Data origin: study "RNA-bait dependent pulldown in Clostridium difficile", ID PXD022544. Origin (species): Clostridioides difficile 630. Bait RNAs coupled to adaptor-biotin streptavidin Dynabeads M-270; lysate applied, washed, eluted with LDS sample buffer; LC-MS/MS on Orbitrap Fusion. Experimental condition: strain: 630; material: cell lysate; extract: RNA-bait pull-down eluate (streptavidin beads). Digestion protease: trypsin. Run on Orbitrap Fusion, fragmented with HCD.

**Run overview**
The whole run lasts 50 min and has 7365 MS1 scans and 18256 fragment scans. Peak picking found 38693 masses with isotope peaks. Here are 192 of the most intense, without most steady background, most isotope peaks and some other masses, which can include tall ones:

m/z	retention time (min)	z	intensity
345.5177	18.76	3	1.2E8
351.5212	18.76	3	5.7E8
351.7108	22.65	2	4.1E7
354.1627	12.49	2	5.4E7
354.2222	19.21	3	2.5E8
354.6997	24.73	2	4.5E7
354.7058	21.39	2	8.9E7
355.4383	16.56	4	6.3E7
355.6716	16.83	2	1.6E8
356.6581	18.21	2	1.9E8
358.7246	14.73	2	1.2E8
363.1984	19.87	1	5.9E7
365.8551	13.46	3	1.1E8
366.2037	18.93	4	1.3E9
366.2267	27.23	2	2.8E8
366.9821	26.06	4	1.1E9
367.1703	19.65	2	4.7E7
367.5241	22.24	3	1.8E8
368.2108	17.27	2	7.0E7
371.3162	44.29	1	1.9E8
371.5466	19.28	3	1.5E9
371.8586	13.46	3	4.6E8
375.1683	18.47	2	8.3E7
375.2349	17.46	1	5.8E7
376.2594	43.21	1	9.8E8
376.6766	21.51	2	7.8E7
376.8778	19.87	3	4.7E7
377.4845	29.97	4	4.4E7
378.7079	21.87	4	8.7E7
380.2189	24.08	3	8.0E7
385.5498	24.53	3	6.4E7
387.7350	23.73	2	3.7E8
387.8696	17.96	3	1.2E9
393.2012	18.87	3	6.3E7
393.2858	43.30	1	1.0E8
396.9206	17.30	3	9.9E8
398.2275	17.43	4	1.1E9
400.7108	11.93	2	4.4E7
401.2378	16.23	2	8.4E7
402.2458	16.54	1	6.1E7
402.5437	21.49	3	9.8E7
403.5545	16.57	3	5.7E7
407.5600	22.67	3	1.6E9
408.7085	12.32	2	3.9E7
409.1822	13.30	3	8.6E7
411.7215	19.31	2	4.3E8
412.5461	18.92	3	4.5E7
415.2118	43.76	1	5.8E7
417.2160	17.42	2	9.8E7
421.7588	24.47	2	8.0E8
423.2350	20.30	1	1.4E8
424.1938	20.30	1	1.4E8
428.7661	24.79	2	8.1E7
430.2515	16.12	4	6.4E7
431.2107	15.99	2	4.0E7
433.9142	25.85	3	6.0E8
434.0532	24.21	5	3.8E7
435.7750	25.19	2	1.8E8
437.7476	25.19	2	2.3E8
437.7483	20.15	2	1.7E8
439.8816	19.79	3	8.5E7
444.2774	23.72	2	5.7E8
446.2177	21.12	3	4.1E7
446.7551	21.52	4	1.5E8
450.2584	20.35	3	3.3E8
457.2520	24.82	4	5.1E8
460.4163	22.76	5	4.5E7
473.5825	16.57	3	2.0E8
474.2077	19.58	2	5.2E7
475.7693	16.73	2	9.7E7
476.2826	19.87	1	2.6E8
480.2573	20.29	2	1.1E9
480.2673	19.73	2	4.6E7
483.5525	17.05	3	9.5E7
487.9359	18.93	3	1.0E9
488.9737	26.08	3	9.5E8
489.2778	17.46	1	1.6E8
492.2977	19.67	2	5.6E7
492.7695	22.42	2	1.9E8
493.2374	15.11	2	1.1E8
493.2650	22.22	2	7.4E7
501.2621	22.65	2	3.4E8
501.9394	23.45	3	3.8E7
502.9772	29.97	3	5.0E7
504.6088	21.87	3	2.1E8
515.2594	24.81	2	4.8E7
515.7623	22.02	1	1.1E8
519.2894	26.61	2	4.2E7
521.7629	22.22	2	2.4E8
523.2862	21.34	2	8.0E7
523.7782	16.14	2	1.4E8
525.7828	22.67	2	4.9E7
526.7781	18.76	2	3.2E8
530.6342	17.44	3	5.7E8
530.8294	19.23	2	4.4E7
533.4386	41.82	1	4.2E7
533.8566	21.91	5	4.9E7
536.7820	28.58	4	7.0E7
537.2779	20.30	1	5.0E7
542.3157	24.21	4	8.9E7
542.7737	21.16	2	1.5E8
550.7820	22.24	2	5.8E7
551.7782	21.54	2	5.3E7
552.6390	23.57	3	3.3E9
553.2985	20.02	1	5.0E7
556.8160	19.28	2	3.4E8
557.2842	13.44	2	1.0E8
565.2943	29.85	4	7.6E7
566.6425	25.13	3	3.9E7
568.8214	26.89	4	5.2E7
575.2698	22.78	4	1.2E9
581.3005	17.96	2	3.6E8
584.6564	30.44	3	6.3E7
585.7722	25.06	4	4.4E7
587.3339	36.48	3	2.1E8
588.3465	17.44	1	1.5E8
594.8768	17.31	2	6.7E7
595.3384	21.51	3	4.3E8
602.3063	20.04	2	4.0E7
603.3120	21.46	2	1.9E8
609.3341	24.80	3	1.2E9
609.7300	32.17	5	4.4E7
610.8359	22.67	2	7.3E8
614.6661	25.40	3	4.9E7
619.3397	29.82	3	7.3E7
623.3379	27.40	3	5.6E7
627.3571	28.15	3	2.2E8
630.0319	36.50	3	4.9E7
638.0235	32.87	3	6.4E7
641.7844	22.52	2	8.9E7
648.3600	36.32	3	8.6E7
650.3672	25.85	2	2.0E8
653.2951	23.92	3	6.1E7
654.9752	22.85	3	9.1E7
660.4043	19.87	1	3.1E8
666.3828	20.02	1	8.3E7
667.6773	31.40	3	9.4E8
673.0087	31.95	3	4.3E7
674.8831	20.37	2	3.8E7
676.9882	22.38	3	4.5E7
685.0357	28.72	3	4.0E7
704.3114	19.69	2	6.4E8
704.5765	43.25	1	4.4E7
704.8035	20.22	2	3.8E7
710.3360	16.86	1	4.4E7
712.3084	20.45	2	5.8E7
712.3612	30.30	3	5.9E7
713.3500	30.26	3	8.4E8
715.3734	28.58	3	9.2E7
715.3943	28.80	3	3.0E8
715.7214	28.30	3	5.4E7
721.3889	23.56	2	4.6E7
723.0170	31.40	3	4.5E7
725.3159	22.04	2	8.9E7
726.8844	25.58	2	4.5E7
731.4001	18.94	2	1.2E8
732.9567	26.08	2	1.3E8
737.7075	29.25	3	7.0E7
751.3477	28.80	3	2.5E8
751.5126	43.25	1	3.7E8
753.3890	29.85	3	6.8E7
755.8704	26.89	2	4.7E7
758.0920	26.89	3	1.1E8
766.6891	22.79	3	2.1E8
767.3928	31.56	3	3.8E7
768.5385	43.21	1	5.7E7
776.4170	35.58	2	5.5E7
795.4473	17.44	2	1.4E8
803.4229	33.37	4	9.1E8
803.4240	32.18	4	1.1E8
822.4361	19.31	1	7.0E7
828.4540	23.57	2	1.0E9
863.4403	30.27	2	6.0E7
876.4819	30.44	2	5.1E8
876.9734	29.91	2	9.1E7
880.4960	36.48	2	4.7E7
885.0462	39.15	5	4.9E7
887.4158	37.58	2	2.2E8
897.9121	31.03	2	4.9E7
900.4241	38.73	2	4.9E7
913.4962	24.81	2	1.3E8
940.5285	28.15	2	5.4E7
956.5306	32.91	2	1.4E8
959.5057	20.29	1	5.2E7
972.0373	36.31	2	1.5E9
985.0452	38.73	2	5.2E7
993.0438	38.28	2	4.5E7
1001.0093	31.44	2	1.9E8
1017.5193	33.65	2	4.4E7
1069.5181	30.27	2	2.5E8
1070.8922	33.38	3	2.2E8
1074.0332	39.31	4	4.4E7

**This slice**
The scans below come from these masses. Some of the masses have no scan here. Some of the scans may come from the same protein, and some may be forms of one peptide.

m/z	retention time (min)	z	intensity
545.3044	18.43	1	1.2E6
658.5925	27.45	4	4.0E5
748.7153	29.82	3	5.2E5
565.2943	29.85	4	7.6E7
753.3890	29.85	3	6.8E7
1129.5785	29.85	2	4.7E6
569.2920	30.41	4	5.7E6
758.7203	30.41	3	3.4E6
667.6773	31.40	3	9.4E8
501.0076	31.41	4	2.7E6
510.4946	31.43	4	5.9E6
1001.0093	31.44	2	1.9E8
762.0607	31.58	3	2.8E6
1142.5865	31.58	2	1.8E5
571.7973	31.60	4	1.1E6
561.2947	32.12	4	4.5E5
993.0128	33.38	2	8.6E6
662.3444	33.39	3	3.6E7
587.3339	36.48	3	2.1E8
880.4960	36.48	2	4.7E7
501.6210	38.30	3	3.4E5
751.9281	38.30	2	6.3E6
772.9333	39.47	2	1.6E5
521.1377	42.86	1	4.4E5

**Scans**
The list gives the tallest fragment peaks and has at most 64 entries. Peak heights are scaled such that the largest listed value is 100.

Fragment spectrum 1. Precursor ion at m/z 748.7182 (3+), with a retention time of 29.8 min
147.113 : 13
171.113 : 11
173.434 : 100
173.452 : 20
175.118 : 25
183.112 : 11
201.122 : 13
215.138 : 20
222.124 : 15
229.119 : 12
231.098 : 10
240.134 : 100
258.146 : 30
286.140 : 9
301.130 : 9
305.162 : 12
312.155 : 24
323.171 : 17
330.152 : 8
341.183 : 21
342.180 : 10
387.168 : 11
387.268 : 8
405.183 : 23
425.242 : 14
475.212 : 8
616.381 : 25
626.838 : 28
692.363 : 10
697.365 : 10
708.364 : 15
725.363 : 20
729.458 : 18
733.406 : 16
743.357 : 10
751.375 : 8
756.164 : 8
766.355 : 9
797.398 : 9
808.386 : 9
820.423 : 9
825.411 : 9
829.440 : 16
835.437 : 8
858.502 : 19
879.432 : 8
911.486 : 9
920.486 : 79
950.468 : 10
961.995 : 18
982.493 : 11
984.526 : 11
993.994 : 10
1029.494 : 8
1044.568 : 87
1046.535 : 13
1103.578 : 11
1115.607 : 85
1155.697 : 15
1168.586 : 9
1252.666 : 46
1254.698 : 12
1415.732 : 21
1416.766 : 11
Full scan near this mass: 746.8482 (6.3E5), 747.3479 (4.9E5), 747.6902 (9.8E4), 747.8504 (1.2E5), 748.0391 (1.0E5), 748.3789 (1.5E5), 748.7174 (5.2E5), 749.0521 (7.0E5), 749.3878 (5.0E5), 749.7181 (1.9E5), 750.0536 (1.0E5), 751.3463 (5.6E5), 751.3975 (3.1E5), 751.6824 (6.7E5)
Suggested sequence: EKMPVELYHAGEEITQLVR as its M+2 isotope
Probability: 0.90
Assigned peaks: y1 at 175.118, y3 at 387.268, y5 at 616.381, y6 at 729.458, y7 at 858.502, y9 at 1044.568, y10 at 1115.607, y11 at 1252.666, y11^2 at 626.838, y12 at 1415.732, y12^2 at 708.364, y14^2 at 829.440, b2 at 258.146, y14-H2O^2 at 820.423, b2-H2O at 240.134, int VE-CO at 201.122, int IT at 215.138, int VE at 229.119, int YH at 301.130

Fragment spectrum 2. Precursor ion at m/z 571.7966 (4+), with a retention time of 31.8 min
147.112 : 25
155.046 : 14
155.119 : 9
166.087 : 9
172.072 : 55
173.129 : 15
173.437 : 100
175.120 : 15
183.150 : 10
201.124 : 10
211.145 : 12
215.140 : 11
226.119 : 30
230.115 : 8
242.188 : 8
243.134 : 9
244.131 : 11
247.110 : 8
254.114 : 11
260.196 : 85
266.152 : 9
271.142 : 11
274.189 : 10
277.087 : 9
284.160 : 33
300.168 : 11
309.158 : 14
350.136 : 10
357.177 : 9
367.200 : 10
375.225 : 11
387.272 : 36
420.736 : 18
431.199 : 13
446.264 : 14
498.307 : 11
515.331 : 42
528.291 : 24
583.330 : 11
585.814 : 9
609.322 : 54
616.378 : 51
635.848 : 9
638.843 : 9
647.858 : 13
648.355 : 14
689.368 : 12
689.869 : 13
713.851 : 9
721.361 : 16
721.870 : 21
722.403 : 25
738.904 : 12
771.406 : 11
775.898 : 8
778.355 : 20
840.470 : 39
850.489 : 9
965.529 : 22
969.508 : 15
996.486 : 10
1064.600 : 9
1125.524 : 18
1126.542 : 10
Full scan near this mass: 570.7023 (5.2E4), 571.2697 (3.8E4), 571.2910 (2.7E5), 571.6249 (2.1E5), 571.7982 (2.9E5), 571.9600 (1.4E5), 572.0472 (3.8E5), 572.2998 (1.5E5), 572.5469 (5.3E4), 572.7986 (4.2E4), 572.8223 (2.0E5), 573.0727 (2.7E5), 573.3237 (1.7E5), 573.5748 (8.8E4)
Suggested sequence: [Delta:H(2)C(2)]-EKM[Oxidation]PVELYHAGEEITQLVR
Probability: 0.85
Assigned peaks: y1 at 175.120, y2 at 274.189, y3 at 387.272, y4 at 515.331, y5 at 616.378, b2 at 284.160, b3 at 431.199, b13^2 at 778.355, y4-NH3 at 498.307, b2-H2O at 266.152, b3-CH4SO at 367.200

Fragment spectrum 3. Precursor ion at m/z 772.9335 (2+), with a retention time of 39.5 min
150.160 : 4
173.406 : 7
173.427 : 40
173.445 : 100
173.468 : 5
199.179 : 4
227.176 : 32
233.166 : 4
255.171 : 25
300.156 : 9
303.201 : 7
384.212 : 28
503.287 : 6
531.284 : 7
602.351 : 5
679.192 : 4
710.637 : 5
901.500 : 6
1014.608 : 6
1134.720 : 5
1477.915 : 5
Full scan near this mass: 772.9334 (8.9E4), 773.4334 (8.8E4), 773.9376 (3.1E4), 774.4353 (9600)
Suggested sequence: [Acetyl]-IVEFIEGIVAEVGK
Probability: 0.85
Assigned peaks: y3 at 303.201, y5 at 503.287, y6 at 602.351, y9 at 901.500, b2 at 255.171, b3 at 384.212, b4 at 531.284, a2 at 227.176, int IEG at 300.156

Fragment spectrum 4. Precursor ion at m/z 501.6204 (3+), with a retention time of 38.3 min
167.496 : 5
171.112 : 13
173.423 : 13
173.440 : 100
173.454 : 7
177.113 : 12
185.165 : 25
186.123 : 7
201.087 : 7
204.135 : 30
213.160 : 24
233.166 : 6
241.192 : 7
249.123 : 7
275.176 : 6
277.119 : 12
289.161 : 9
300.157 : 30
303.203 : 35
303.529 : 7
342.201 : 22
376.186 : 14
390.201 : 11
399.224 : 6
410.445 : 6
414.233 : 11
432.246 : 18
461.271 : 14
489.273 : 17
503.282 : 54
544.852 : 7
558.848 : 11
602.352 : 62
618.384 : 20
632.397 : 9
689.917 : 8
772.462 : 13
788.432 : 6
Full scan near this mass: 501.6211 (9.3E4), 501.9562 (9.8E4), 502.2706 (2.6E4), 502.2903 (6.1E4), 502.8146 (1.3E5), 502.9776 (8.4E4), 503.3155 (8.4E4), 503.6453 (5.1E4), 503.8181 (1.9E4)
Against scan 3, the neutral mass is about 42.01 Da lighter. Recurring here: scan 3's y3 and y5. Moved by the same mass: that scan's b2 to 213.160, b3 to 342.201, b4 to 489.273.
Suggested sequence: IVEFIEGIVAEVGK
Probability: 0.99
Assigned peaks: y2 at 204.135, y3 at 303.203, y4 at 432.246, y5 at 503.282, y8 at 772.462, b2 at 213.160, b3 at 342.201, b4 at 489.273, b5 at 602.352, b7 at 788.432, y2-H2O at 186.123, y4-H2O at 414.233, a2 at 185.165, int GI at 171.112, int AE at 201.087, int EF-CO at 249.123, int EF at 277.119, int IEG at 300.157, int VEF at 376.186, int EFI at 390.201, int EGIV at 399.224

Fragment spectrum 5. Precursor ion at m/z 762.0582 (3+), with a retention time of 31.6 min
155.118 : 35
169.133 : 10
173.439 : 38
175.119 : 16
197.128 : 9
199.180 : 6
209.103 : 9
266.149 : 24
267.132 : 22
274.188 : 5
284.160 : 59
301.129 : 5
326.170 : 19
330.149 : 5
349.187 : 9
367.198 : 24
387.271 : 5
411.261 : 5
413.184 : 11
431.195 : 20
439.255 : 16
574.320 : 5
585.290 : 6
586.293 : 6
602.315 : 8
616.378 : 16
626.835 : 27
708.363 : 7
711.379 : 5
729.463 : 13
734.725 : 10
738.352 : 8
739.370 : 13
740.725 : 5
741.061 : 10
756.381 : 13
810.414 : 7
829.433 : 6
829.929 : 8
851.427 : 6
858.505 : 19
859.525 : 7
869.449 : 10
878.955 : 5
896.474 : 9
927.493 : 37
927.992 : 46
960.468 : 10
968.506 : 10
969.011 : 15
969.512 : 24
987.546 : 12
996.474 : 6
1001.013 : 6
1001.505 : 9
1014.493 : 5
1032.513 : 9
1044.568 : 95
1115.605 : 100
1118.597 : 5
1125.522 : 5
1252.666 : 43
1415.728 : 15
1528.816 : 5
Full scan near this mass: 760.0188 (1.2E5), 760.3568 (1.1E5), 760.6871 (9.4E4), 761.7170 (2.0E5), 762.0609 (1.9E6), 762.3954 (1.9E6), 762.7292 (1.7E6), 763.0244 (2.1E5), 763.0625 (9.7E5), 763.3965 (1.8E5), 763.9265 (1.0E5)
Same neutral mass as scan 2, at another charge and at about the same time. The peaks in common include scan 2's b2, b3, y1, y2, y3 and y5.
Suggested sequence: [Delta:H(2)C(2)]-EKM[Oxidation]PVELYHAGEEITQLVR
Probability: 0.85
Assigned peaks: y1 at 175.119, y2 at 274.188, y3 at 387.271, y5 at 616.378, y6 at 729.463, y7 at 858.505, y8 at 987.546, y9 at 1044.568, y10 at 1115.605, y11 at 1252.666, y11^2 at 626.835, y12 at 1415.728, y12^2 at 708.363, y13 at 1528.816, y14^2 at 829.433, y16^2 at 927.493, y17^2 at 1001.013, b2 at 284.160, b3 at 431.195, b7 at 869.449, b8 at 1032.513, b9^2 at 585.290, y17-CH4SO^2 at 969.011, b2-H2O at 266.149, b2-NH3 at 267.132, b3-CH4SO at 367.198, b3-H2O at 413.184, b6-H2O at 738.352, b7-H2O at 851.427, b8-CH4SO at 968.506, b8-H2O at 1014.493, parent-CH4SO^3 at 740.725, parent-NH3^3 at 756.381, int PV-CO at 169.133, int PV at 197.128, int HA at 209.103, int YH at 301.129, int PVE at 326.170, int PVEL at 439.255, int PVELY at 602.315, parent-CH4SO^3+i at 741.061, y14^2+i at 829.929, y16^2+i at 927.992, y17-CH4SO^2+i at 969.512

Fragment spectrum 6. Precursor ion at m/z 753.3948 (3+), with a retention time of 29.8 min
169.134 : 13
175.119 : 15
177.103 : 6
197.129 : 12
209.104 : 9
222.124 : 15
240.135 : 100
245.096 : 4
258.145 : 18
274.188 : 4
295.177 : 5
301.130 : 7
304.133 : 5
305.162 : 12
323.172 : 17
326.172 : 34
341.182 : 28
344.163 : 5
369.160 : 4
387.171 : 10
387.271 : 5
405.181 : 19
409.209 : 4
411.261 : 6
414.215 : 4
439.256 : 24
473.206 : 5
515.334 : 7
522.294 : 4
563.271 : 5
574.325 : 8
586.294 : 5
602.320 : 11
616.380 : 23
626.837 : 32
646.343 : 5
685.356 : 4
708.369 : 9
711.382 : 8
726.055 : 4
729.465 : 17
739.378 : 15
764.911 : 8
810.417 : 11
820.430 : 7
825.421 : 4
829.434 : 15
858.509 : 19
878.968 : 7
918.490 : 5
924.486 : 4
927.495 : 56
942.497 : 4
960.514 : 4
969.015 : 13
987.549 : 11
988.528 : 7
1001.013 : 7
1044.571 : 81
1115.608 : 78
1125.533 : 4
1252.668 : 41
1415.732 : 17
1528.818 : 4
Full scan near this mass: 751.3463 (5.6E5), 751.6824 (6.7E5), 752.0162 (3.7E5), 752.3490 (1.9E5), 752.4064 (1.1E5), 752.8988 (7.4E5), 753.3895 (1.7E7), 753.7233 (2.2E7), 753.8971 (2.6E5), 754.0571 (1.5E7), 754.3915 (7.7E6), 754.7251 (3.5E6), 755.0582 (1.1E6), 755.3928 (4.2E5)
Compared with scan 5, this peptide measures about 25.99 Da lighter. Shared peaks include that scan's y11, y11^2, y12, y12^2, y13, y14^2, y16^2 and y17^2.
Suggested sequence: EKM[Oxidation]PVELYHAGEEITQLVR
Probability: 0.90
Assigned peaks: y1 at 175.119, y2 at 274.188, y3 at 387.271, y4 at 515.334, y5 at 616.380, y6 at 729.465, y7 at 858.509, y8 at 987.549, y9 at 1044.571, y10 at 1115.608, y11 at 1252.668, y11^2 at 626.837, y12 at 1415.732, y12^2 at 708.369, y13 at 1528.818, y13^2 at 764.911, y14^2 at 829.434, y15^2 at 878.968, y16^2 at 927.495, y17^2 at 1001.013, b2 at 258.145, b3 at 405.181, y14-H2O^2 at 820.430, y16-H2O^2 at 918.490, y17-CH4SO^2 at 969.015, b2-H2O at 240.135, b3-CH4SO at 341.182, b3-H2O at 387.171, b7-H2O at 825.421, b8-CH4SO at 942.497, b9-H2O at 1125.533, b9-H2O^2 at 563.271, int PV-CO at 169.134, int PV at 197.129, int HA at 209.104, int M[Oxidation]P at 245.096, int YH at 301.130, int PVE at 326.172, int M[Oxidation]PV at 344.163, int LYH at 414.215, int PVEL at 439.256, int M[Oxidation]PVE at 473.206, int PVELY at 602.320, int PVELYH at 739.378

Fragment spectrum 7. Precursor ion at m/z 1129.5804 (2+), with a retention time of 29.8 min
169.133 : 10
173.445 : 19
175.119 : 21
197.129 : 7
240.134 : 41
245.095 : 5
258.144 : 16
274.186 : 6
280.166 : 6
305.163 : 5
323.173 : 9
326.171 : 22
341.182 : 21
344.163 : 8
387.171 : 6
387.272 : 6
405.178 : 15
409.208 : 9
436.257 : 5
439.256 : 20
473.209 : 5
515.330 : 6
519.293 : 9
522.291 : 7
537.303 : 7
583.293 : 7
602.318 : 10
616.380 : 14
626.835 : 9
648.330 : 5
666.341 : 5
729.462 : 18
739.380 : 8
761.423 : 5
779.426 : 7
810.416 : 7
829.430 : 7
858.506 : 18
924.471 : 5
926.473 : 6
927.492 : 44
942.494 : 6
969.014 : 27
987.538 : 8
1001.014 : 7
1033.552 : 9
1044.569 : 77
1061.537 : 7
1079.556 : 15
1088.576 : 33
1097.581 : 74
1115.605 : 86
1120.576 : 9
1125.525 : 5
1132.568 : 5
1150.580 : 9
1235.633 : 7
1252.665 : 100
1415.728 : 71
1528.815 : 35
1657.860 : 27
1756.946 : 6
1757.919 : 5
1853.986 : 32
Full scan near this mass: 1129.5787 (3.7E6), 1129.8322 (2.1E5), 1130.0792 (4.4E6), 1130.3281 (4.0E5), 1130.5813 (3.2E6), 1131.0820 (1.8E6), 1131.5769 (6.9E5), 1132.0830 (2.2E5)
Same neutral mass as scan 6, in a different charge state and at about the same time. Recurring here: scan 6's y10, y11, y11^2, y12, y13, y14^2, y16^2 and y17^2.
Suggested sequence: EKM[Oxidation]PVELYHAGEEITQLVR
Probability: 0.99
Assigned peaks: y1 at 175.119, y2 at 274.186, y3 at 387.272, y4 at 515.330, y5 at 616.380, y6 at 729.462, y7 at 858.506, y8 at 987.538, y9 at 1044.569, y10 at 1115.605, y11 at 1252.665, y11^2 at 626.835, y12 at 1415.728, y13 at 1528.815, y14 at 1657.860, y14^2 at 829.430, y16 at 1853.986, y16^2 at 927.492, y17^2 at 1001.014, b2 at 258.144, b3 at 405.178, y11-NH3 at 1235.633, y17-CH4SO^2 at 969.014, b2-H2O at 240.134, b3-CH4SO at 341.182, b3-H2O at 387.171, b5-CH4SO at 537.303, b5-H2O at 583.293, b6-CH4SO at 666.341, b7-CH4SO at 779.426, b8-CH4SO at 942.494, b9-CH4SO at 1079.556, parent-CH4SO^2 at 1097.581, parent-H2O^2 at 1120.576, int PV-CO at 169.133, int PV at 197.129, int M[Oxidation]P at 245.095, int PVE at 326.171, int M[Oxidation]PV at 344.163, int PVEL at 439.256, int M[Oxidation]PVE at 473.209, int PVELY at 602.318, int PVELYH at 739.380

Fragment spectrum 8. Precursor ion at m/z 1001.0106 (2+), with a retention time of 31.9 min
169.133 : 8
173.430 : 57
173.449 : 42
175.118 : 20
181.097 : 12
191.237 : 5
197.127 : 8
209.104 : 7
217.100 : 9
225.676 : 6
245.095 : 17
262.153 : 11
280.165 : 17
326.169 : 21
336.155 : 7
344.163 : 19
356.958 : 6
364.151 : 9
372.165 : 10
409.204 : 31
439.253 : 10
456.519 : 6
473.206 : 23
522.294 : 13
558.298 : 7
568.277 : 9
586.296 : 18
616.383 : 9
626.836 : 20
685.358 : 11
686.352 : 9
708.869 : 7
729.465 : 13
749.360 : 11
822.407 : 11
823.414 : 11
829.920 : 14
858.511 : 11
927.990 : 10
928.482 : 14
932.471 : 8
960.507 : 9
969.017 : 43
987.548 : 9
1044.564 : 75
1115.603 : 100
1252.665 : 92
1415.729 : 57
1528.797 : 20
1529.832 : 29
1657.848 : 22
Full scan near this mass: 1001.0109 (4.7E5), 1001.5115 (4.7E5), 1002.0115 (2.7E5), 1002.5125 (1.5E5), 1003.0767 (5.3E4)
Relative to scan 7, the neutral mass is about 257.14 Da lighter. Recurring here: that scan's y8, y9, y10, y11, y11^2, y12, y13 and y14.
Suggested sequence: M[Oxidation]PVELYHAGEEITQLVR
Probability: 0.99
Assigned peaks: y1 at 175.118, y5 at 616.383, y6 at 729.465, y7 at 858.511, y8 at 987.548, y9 at 1044.564, y10 at 1115.603, y10^2 at 558.298, y11 at 1252.665, y11^2 at 626.836, y12 at 1415.729, y13 at 1528.797, y14 at 1657.848, b2 at 245.095, b3 at 344.163, b4 at 473.206, b5 at 586.296, b6 at 749.360, b2-CH4SO at 181.097, b3-CH4SO at 280.165, b5-CH4SO at 522.294, b5-H2O at 568.277, b6-CH4SO at 685.358, a2 at 217.100, int PV-CO at 169.133, int PV at 197.127, int HA at 209.104, int PVE at 326.169, int YHA at 372.165, int PVEL at 439.253

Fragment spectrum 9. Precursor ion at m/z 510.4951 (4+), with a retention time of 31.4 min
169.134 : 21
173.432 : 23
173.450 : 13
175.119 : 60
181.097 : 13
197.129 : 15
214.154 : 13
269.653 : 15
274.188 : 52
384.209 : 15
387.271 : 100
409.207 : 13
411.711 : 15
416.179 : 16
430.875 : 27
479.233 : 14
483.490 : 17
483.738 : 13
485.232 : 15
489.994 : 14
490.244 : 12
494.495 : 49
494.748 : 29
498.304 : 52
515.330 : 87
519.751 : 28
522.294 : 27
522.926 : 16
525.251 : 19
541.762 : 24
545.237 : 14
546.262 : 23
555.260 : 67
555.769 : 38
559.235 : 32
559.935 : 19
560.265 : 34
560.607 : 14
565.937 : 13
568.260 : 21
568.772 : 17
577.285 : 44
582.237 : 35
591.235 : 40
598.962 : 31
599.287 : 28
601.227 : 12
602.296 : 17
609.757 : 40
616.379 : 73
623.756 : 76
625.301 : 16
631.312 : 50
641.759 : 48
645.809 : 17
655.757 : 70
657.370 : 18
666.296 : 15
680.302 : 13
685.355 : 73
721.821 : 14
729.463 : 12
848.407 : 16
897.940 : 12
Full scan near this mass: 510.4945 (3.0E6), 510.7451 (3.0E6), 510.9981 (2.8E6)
Compared with scan 8, this peptide measures about 37.94 Da heavier. Recurring here: scan 8's y1, y5 and y6. Shifted by that mass, divided by the ion's charge: scan 8's y11^2 to 645.809.
Suggested sequence: M[Oxidation]PVELYHAGEEITQLVR, carrying a calcium ion in place of two protons (+37.947 Da) at an undetermined site
Probability: 0.75
Other possibilities: MP[Oxidation]VELYHAGEEITQLVR, carrying a calcium ion in place of two protons (+37.947 Da) at an undetermined site 0.15
The peaks do not settle the modification site.
Assigned peaks (best match): y1 at 175.119, y2 at 274.188, y3 at 387.271, y4 at 515.330, y5 at 616.379, y6 at 729.463, y9^2 at 541.762, y10^2 at 577.285, y11^2 at 645.809, y11^3 at 430.875, y12^3 at 485.232, y13^3 at 522.926, y14^2 at 848.407, y14^3 at 565.937, y15^2 at 897.940, y15^3 at 598.962, y16^3 at 631.312, b8^2 at 479.233, b11^2 at 655.757, y4-NH3 at 498.304, y10-NH3^2 at 568.772, b2-CH4SO at 181.097, b4-CH4SO at 409.207, b5-CH4SO at 522.294, b6-CH4SO at 685.355, parent-CH4SO^4 at 494.495, int PV-CO at 169.134, int PV at 197.129, parent-CH4SO^4+i at 494.748

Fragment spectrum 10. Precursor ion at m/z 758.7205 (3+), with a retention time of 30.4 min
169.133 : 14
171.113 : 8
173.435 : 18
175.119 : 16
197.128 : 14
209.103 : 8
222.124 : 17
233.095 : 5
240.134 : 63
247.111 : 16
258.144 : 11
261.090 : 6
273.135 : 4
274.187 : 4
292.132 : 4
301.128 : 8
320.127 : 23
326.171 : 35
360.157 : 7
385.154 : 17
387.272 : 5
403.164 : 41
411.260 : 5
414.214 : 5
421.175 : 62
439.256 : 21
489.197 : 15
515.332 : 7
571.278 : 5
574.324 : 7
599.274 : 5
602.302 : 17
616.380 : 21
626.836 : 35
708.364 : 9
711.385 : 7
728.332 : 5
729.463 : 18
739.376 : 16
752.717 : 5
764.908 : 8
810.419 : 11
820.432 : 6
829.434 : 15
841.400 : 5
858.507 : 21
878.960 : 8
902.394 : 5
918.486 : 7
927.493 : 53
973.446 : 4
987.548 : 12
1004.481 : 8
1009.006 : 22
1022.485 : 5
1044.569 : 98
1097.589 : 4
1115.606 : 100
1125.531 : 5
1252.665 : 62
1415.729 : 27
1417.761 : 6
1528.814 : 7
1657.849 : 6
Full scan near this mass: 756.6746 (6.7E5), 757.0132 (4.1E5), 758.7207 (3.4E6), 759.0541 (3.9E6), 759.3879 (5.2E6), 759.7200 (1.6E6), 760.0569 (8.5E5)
Relative to scan 6, this peptide measures about 15.98 Da heavier. Recurring here: that scan's y11^2, y12, y12^2, y13, y13^2, y14^2, y15^2 and y16^2. Shifted by that mass, divided by the ion's charge: scan 6's y17^2 to 1009.006.
Suggested sequence: EKM[Dioxidation]PVELYHAGEEITQLVR
Probability: 0.90
Assigned peaks: y1 at 175.119, y2 at 274.187, y3 at 387.272, y4 at 515.332, y5 at 616.380, y6 at 729.463, y7 at 858.507, y8 at 987.548, y9 at 1044.569, y10 at 1115.606, y11 at 1252.665, y11^2 at 626.836, y12 at 1415.729, y12^2 at 708.364, y13 at 1528.814, y13^2 at 764.908, y14 at 1657.849, y14^2 at 829.434, y15^2 at 878.960, y16^2 at 927.493, y17^2 at 1009.006, b2 at 258.144, b3 at 421.175, b8 at 1022.485, y10-H2O at 1097.589, y14-H2O^2 at 820.432, y16-H2O^2 at 918.486, b2-H2O at 240.134, b3-H2O at 403.164, b6-H2O at 728.332, b8-H2O at 1004.481, parent-H2O^3 at 752.717, int PV-CO at 169.133, int PV at 197.128, int HA at 209.103, int M[Dioxidation]P-CO at 233.095, int M[Dioxidation]P at 261.090, int YH-CO at 273.135, int KM[Dioxidation] at 292.132, int YH at 301.128, int PVE at 326.171, int M[Dioxidation]PV at 360.157, int LYH at 414.214, int PVEL at 439.256, int PVELYH at 739.376

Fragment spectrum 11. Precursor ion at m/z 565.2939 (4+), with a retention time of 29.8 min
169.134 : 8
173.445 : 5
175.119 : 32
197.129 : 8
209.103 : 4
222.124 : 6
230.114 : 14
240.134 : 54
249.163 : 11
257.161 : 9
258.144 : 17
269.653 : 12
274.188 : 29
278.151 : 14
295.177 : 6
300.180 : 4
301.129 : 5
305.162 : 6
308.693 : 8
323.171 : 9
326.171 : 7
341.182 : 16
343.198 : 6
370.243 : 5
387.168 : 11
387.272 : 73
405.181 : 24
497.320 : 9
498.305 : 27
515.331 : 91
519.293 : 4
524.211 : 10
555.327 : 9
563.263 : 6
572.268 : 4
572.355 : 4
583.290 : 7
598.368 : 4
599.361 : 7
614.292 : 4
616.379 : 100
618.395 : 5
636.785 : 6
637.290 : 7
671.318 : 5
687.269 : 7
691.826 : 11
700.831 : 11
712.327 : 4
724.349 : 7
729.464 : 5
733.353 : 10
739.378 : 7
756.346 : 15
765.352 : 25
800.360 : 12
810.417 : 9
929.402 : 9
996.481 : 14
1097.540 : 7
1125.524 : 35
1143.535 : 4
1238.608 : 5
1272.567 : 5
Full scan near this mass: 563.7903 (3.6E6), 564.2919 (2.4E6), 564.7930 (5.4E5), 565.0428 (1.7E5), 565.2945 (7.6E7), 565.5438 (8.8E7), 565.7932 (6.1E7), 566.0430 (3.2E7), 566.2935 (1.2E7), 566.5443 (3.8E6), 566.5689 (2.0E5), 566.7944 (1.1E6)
Same neutral mass as scan 7, at another charge and at about the same time. Recurring here: scan 7's b2, b3, y1, y2, y3, y4, y5 and y6.
Suggested sequence: EKM[Oxidation]PVELYHAGEEITQLVR
Probability: 0.99
Assigned peaks: y1 at 175.119, y2 at 274.188, y3 at 387.272, y4 at 515.331, y5 at 616.379, y5^2 at 308.693, y6 at 729.464, b2 at 258.144, b3 at 405.181, b12^2 at 700.831, b13^2 at 765.352, y2-NH3 at 257.161, y3-NH3 at 370.243, y4-H2O at 497.320, y4-NH3 at 498.305, y5-H2O at 598.368, y5-NH3^2 at 300.180, b2-H2O at 240.134, b3-CH4SO at 341.182, b3-H2O at 387.168, b5-H2O at 583.290, b6-H2O at 712.327, b12-H2O^2 at 691.826, b13-H2O^2 at 756.346, int PV-CO at 169.134, int PV at 197.129, int HA at 209.103, int TQ at 230.114, int YH at 301.129, int PVE at 326.171, int ITQ at 343.198, int PVELYH at 739.378

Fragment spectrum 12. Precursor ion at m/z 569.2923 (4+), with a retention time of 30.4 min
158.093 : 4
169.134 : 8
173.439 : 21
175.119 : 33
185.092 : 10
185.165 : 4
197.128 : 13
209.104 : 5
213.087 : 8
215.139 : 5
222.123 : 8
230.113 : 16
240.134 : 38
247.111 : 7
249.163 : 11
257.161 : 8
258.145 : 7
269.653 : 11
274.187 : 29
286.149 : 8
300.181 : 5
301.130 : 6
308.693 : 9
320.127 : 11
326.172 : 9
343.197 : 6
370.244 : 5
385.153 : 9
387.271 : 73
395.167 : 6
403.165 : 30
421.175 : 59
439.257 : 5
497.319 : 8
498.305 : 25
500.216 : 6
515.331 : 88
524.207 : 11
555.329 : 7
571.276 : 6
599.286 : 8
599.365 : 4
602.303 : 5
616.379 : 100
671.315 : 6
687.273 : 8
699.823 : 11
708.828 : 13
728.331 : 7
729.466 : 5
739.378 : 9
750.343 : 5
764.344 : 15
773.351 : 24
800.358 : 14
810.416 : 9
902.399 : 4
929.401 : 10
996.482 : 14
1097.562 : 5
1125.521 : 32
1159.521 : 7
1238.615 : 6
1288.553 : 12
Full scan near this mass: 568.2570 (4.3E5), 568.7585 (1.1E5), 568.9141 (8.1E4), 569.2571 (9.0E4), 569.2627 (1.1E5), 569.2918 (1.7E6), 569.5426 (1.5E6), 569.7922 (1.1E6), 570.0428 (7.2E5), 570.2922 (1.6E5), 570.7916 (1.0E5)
Same neutral mass as scan 10, in a different charge state and at about the same time. Recurring here: scan 10's b2, b3, y1, y2, y3, y4, y5 and y6.
Suggested sequence: EKM[Dioxidation]PVELYHAGEEITQLVR
Probability: 0.90
Assigned peaks: y1 at 175.119, y2 at 274.187, y3 at 387.271, y4 at 515.331, y5 at 616.379, y5^2 at 308.693, y6 at 729.466, b2 at 258.145, b3 at 421.175, b12^2 at 708.828, b13^2 at 773.351, y1-NH3 at 158.093, y2-NH3 at 257.161, y3-NH3 at 370.244, y4-H2O at 497.319, y4-NH3 at 498.305, y5-NH3^2 at 300.181, b2-H2O at 240.134, b3-H2O at 403.165, b4-H2O at 500.216, b5-H2O at 599.286, b6-H2O at 728.331, b9-H2O^2 at 571.276, b12-H2O^2 at 699.823, b13-H2O^2 at 764.344, int PV-CO at 169.134, int PV at 197.128, int HA at 209.104, int IT at 215.139, int TQ at 230.113, int YH at 301.130, int PVE at 326.172, int ITQ at 343.197, int HAGE at 395.167, int PVEL at 439.257, int PVELYH at 739.378

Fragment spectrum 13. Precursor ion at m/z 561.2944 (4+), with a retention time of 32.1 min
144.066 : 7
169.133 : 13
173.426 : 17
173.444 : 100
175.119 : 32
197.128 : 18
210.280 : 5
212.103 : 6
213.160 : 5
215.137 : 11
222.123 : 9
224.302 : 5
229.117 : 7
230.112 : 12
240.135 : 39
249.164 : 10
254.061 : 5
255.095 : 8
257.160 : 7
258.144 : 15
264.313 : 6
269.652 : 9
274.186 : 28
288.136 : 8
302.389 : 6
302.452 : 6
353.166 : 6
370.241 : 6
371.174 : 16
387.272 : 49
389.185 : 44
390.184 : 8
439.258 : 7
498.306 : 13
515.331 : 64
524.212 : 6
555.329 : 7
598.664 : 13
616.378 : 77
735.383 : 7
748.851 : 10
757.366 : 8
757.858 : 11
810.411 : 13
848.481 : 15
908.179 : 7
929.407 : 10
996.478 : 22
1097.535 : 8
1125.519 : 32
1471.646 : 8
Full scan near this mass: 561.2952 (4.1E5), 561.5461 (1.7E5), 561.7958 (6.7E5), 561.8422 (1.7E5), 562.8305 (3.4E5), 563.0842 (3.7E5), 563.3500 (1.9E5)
Against scan 7, the neutral mass is about 16.00 Da lighter. Recurring here: scan 7's b2, y1, y2, y3, y4 and y5. Moved by the same mass: that scan's b3 to 389.185.
Suggested sequence: EKMPVELYHAGEEITQLVR
Probability: 0.90
Assigned peaks: y1 at 175.119, y2 at 274.186, y3 at 387.272, y4 at 515.331, y5 at 616.378, b2 at 258.144, b3 at 389.185, y2-NH3 at 257.160, y3-NH3 at 370.241, y4-NH3 at 498.306, b2-H2O at 240.135, b3-H2O at 371.174, b7-NH3 at 810.411, int PV-CO at 169.133, int PV at 197.128, int TQ-H2O at 212.103, int LV at 213.160, int IT at 215.137, int VE at 229.117, int TQ at 230.112, int PVEL at 439.258

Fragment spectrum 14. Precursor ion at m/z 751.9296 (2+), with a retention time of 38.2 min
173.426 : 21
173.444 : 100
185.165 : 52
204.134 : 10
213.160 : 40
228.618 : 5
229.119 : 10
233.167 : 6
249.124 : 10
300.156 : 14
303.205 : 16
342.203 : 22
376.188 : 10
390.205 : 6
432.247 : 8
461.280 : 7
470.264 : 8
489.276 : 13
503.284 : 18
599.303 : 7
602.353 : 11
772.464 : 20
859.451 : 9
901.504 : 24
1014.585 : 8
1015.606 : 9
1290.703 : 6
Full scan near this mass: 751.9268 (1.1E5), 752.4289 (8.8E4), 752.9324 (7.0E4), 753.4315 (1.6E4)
Same neutral mass as scan 4, in a different charge state and at about the same time. Recurring here: scan 4's b3, b4, b5, y2, y3, y4, y5 and y8.
Suggested sequence: IVEFIEGIVAEVGK
Probability: 0.99
Assigned peaks: y2 at 204.134, y3 at 303.205, y4 at 432.247, y5 at 503.284, y8 at 772.464, y10 at 1014.585, y12 at 1290.703, b2 at 213.160, b3 at 342.203, b4 at 489.276, b5 at 602.353, b8 at 901.504, a2 at 185.165, a4 at 461.280, int VE at 229.119, int IEG at 300.156, int VEF at 376.188, int EFI at 390.205

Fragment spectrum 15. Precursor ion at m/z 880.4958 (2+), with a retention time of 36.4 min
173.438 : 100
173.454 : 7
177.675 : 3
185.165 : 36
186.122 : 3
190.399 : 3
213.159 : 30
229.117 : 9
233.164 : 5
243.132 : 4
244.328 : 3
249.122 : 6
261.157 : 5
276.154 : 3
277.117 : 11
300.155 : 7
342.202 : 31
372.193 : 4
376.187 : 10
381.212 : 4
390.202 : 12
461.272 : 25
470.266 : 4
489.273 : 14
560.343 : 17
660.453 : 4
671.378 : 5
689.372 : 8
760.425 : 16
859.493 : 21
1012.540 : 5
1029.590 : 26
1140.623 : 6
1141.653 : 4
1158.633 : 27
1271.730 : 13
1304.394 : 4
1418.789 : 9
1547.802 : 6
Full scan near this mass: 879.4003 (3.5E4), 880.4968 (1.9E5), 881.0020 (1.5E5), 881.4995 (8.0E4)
Relative to scan 14, this peptide measures about 257.13 Da heavier. Shared peaks include scan 14's b2, b3 and b4. Moved by the same mass: scan 14's y2 to 461.272 (y4 here), y3 to 560.343 (y5 here), y4 to 689.372 (y6 here), y5 to 760.425 (y7 here), y8 to 1029.590 (y10 here).
Suggested sequence: IVEFIEGIVAEVGKEK
Probability: 0.99
Assigned peaks: y2 at 276.154, y4 at 461.272, y5 at 560.343, y6 at 689.372, y7 at 760.425, y8 at 859.493, y10 at 1029.590, y11 at 1158.633, y12 at 1271.730, y13 at 1418.789, y14 at 1547.802, b2 at 213.159, b3 at 342.202, b4 at 489.273, y6-H2O at 671.378, y11-H2O at 1140.623, a2 at 185.165, int GK at 186.122, int VE at 229.117, int IE at 243.132, int EF-CO at 249.122, int EF at 277.117, int IEG at 300.155, int EFI-H2O at 372.193, int VEF at 376.187, int EFI at 390.202

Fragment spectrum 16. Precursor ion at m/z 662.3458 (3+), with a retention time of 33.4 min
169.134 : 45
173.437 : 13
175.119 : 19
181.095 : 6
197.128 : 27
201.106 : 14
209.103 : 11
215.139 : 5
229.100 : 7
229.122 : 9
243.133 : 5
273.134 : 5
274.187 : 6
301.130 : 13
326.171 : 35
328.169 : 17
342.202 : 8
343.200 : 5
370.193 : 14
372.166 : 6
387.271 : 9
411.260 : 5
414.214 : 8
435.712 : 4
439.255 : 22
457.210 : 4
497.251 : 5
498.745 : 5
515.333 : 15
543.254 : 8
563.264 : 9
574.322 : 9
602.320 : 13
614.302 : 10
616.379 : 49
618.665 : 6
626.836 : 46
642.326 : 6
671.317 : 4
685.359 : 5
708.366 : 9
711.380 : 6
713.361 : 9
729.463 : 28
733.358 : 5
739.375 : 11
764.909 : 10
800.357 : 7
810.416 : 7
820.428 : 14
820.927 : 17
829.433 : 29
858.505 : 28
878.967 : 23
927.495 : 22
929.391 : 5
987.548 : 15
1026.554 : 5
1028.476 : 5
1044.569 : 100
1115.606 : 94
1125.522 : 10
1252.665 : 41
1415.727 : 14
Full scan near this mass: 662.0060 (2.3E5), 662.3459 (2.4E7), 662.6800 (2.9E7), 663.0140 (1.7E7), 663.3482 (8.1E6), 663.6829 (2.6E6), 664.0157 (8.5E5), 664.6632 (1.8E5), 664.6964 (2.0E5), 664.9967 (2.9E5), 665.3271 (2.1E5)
Relative to scan 8, the neutral mass is about 15.99 Da lighter. Recurring here: that scan's y6, y7, y8, y9, y10, y11, y11^2 and y12. Moved by the same mass: that scan's b2 to 229.100, b3 to 328.169, b4 to 457.210, b6 to 733.358.
Suggested sequence: MPVELYHAGEEITQLVR
Probability: 0.99
Assigned peaks: y1 at 175.119, y2 at 274.187, y3 at 387.271, y4 at 515.333, y5 at 616.379, y6 at 729.463, y7 at 858.505, y8 at 987.548, y9 at 1044.569, y10 at 1115.606, y11 at 1252.665, y11^2 at 626.836, y12 at 1415.727, y12^2 at 708.366, y13^2 at 764.909, y14^2 at 829.433, y15^2 at 878.967, y16^2 at 927.495, y16^3 at 618.665, b2 at 229.100, b3 at 328.169, b4 at 457.210, b6 at 733.358, b7^2 at 435.712, y9-H2O at 1026.554, y14-H2O^2 at 820.428, a2 at 201.106, int PV-CO at 169.134, int PV at 197.128, int HA at 209.103, int IT at 215.139, int EL at 243.133, int YH-CO at 273.134, int YH at 301.130, int PVE at 326.171, int VEL at 342.202, int ITQ at 343.200, int YHA at 372.166, int LYH at 414.214, int PVEL at 439.255, int ELYH at 543.254, int PVELY at 602.320, int PVELYH at 739.375, y14-H2O^2+i at 820.927

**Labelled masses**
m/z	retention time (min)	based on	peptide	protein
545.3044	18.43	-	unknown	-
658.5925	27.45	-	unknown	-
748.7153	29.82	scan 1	EKMPVELYHAGEEITQLVR as its M+2 isotope	pnp
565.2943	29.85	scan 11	EKM[Oxidation]PVELYHAGEEITQLVR	pnp
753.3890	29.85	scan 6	EKM[Oxidation]PVELYHAGEEITQLVR	pnp
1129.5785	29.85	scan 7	EKM[Oxidation]PVELYHAGEEITQLVR	pnp
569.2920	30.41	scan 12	EKM[Dioxidation]PVELYHAGEEITQLVR	pnp
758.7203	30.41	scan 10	EKM[Dioxidation]PVELYHAGEEITQLVR	pnp
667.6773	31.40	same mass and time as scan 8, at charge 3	M[Oxidation]PVELYHAGEEITQLVR	pnp
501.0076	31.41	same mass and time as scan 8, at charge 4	M[Oxidation]PVELYHAGEEITQLVR	pnp
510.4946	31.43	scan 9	M[Oxidation]PVELYHAGEEITQLVR with a calcium ion in place of two protons (+37.947 Da); the site is not settled (site uncertain)	pnp
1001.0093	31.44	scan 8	M[Oxidation]PVELYHAGEEITQLVR	pnp
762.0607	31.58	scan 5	[Delta:H(2)C(2)]-EKM[Oxidation]PVELYHAGEEITQLVR	pnp
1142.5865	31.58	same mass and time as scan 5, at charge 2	[Delta:H(2)C(2)]-EKM[Oxidation]PVELYHAGEEITQLVR	pnp
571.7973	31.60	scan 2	[Delta:H(2)C(2)]-EKM[Oxidation]PVELYHAGEEITQLVR	pnp
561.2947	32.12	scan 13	EKMPVELYHAGEEITQLVR	pnp
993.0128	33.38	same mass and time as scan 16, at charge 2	MPVELYHAGEEITQLVR	pnp
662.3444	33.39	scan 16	MPVELYHAGEEITQLVR	pnp
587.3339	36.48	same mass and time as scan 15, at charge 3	IVEFIEGIVAEVGKEK	pnp
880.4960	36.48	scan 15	IVEFIEGIVAEVGKEK	pnp
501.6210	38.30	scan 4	IVEFIEGIVAEVGK	pnp
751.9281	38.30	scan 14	IVEFIEGIVAEVGK	pnp
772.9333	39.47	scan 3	[Acetyl]-IVEFIEGIVAEVGK	pnp
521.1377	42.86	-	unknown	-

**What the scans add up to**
- Scans 1, 2, 3, 4, 5, 6, 7, 8, 9, 10, 11, 12, 13, 14, 15 and 16: 4 peptides of Polyribonucleotide nucleotidyltransferase (pnp, Q18BI4). These scans cover residues 215-247 of its 703 residues.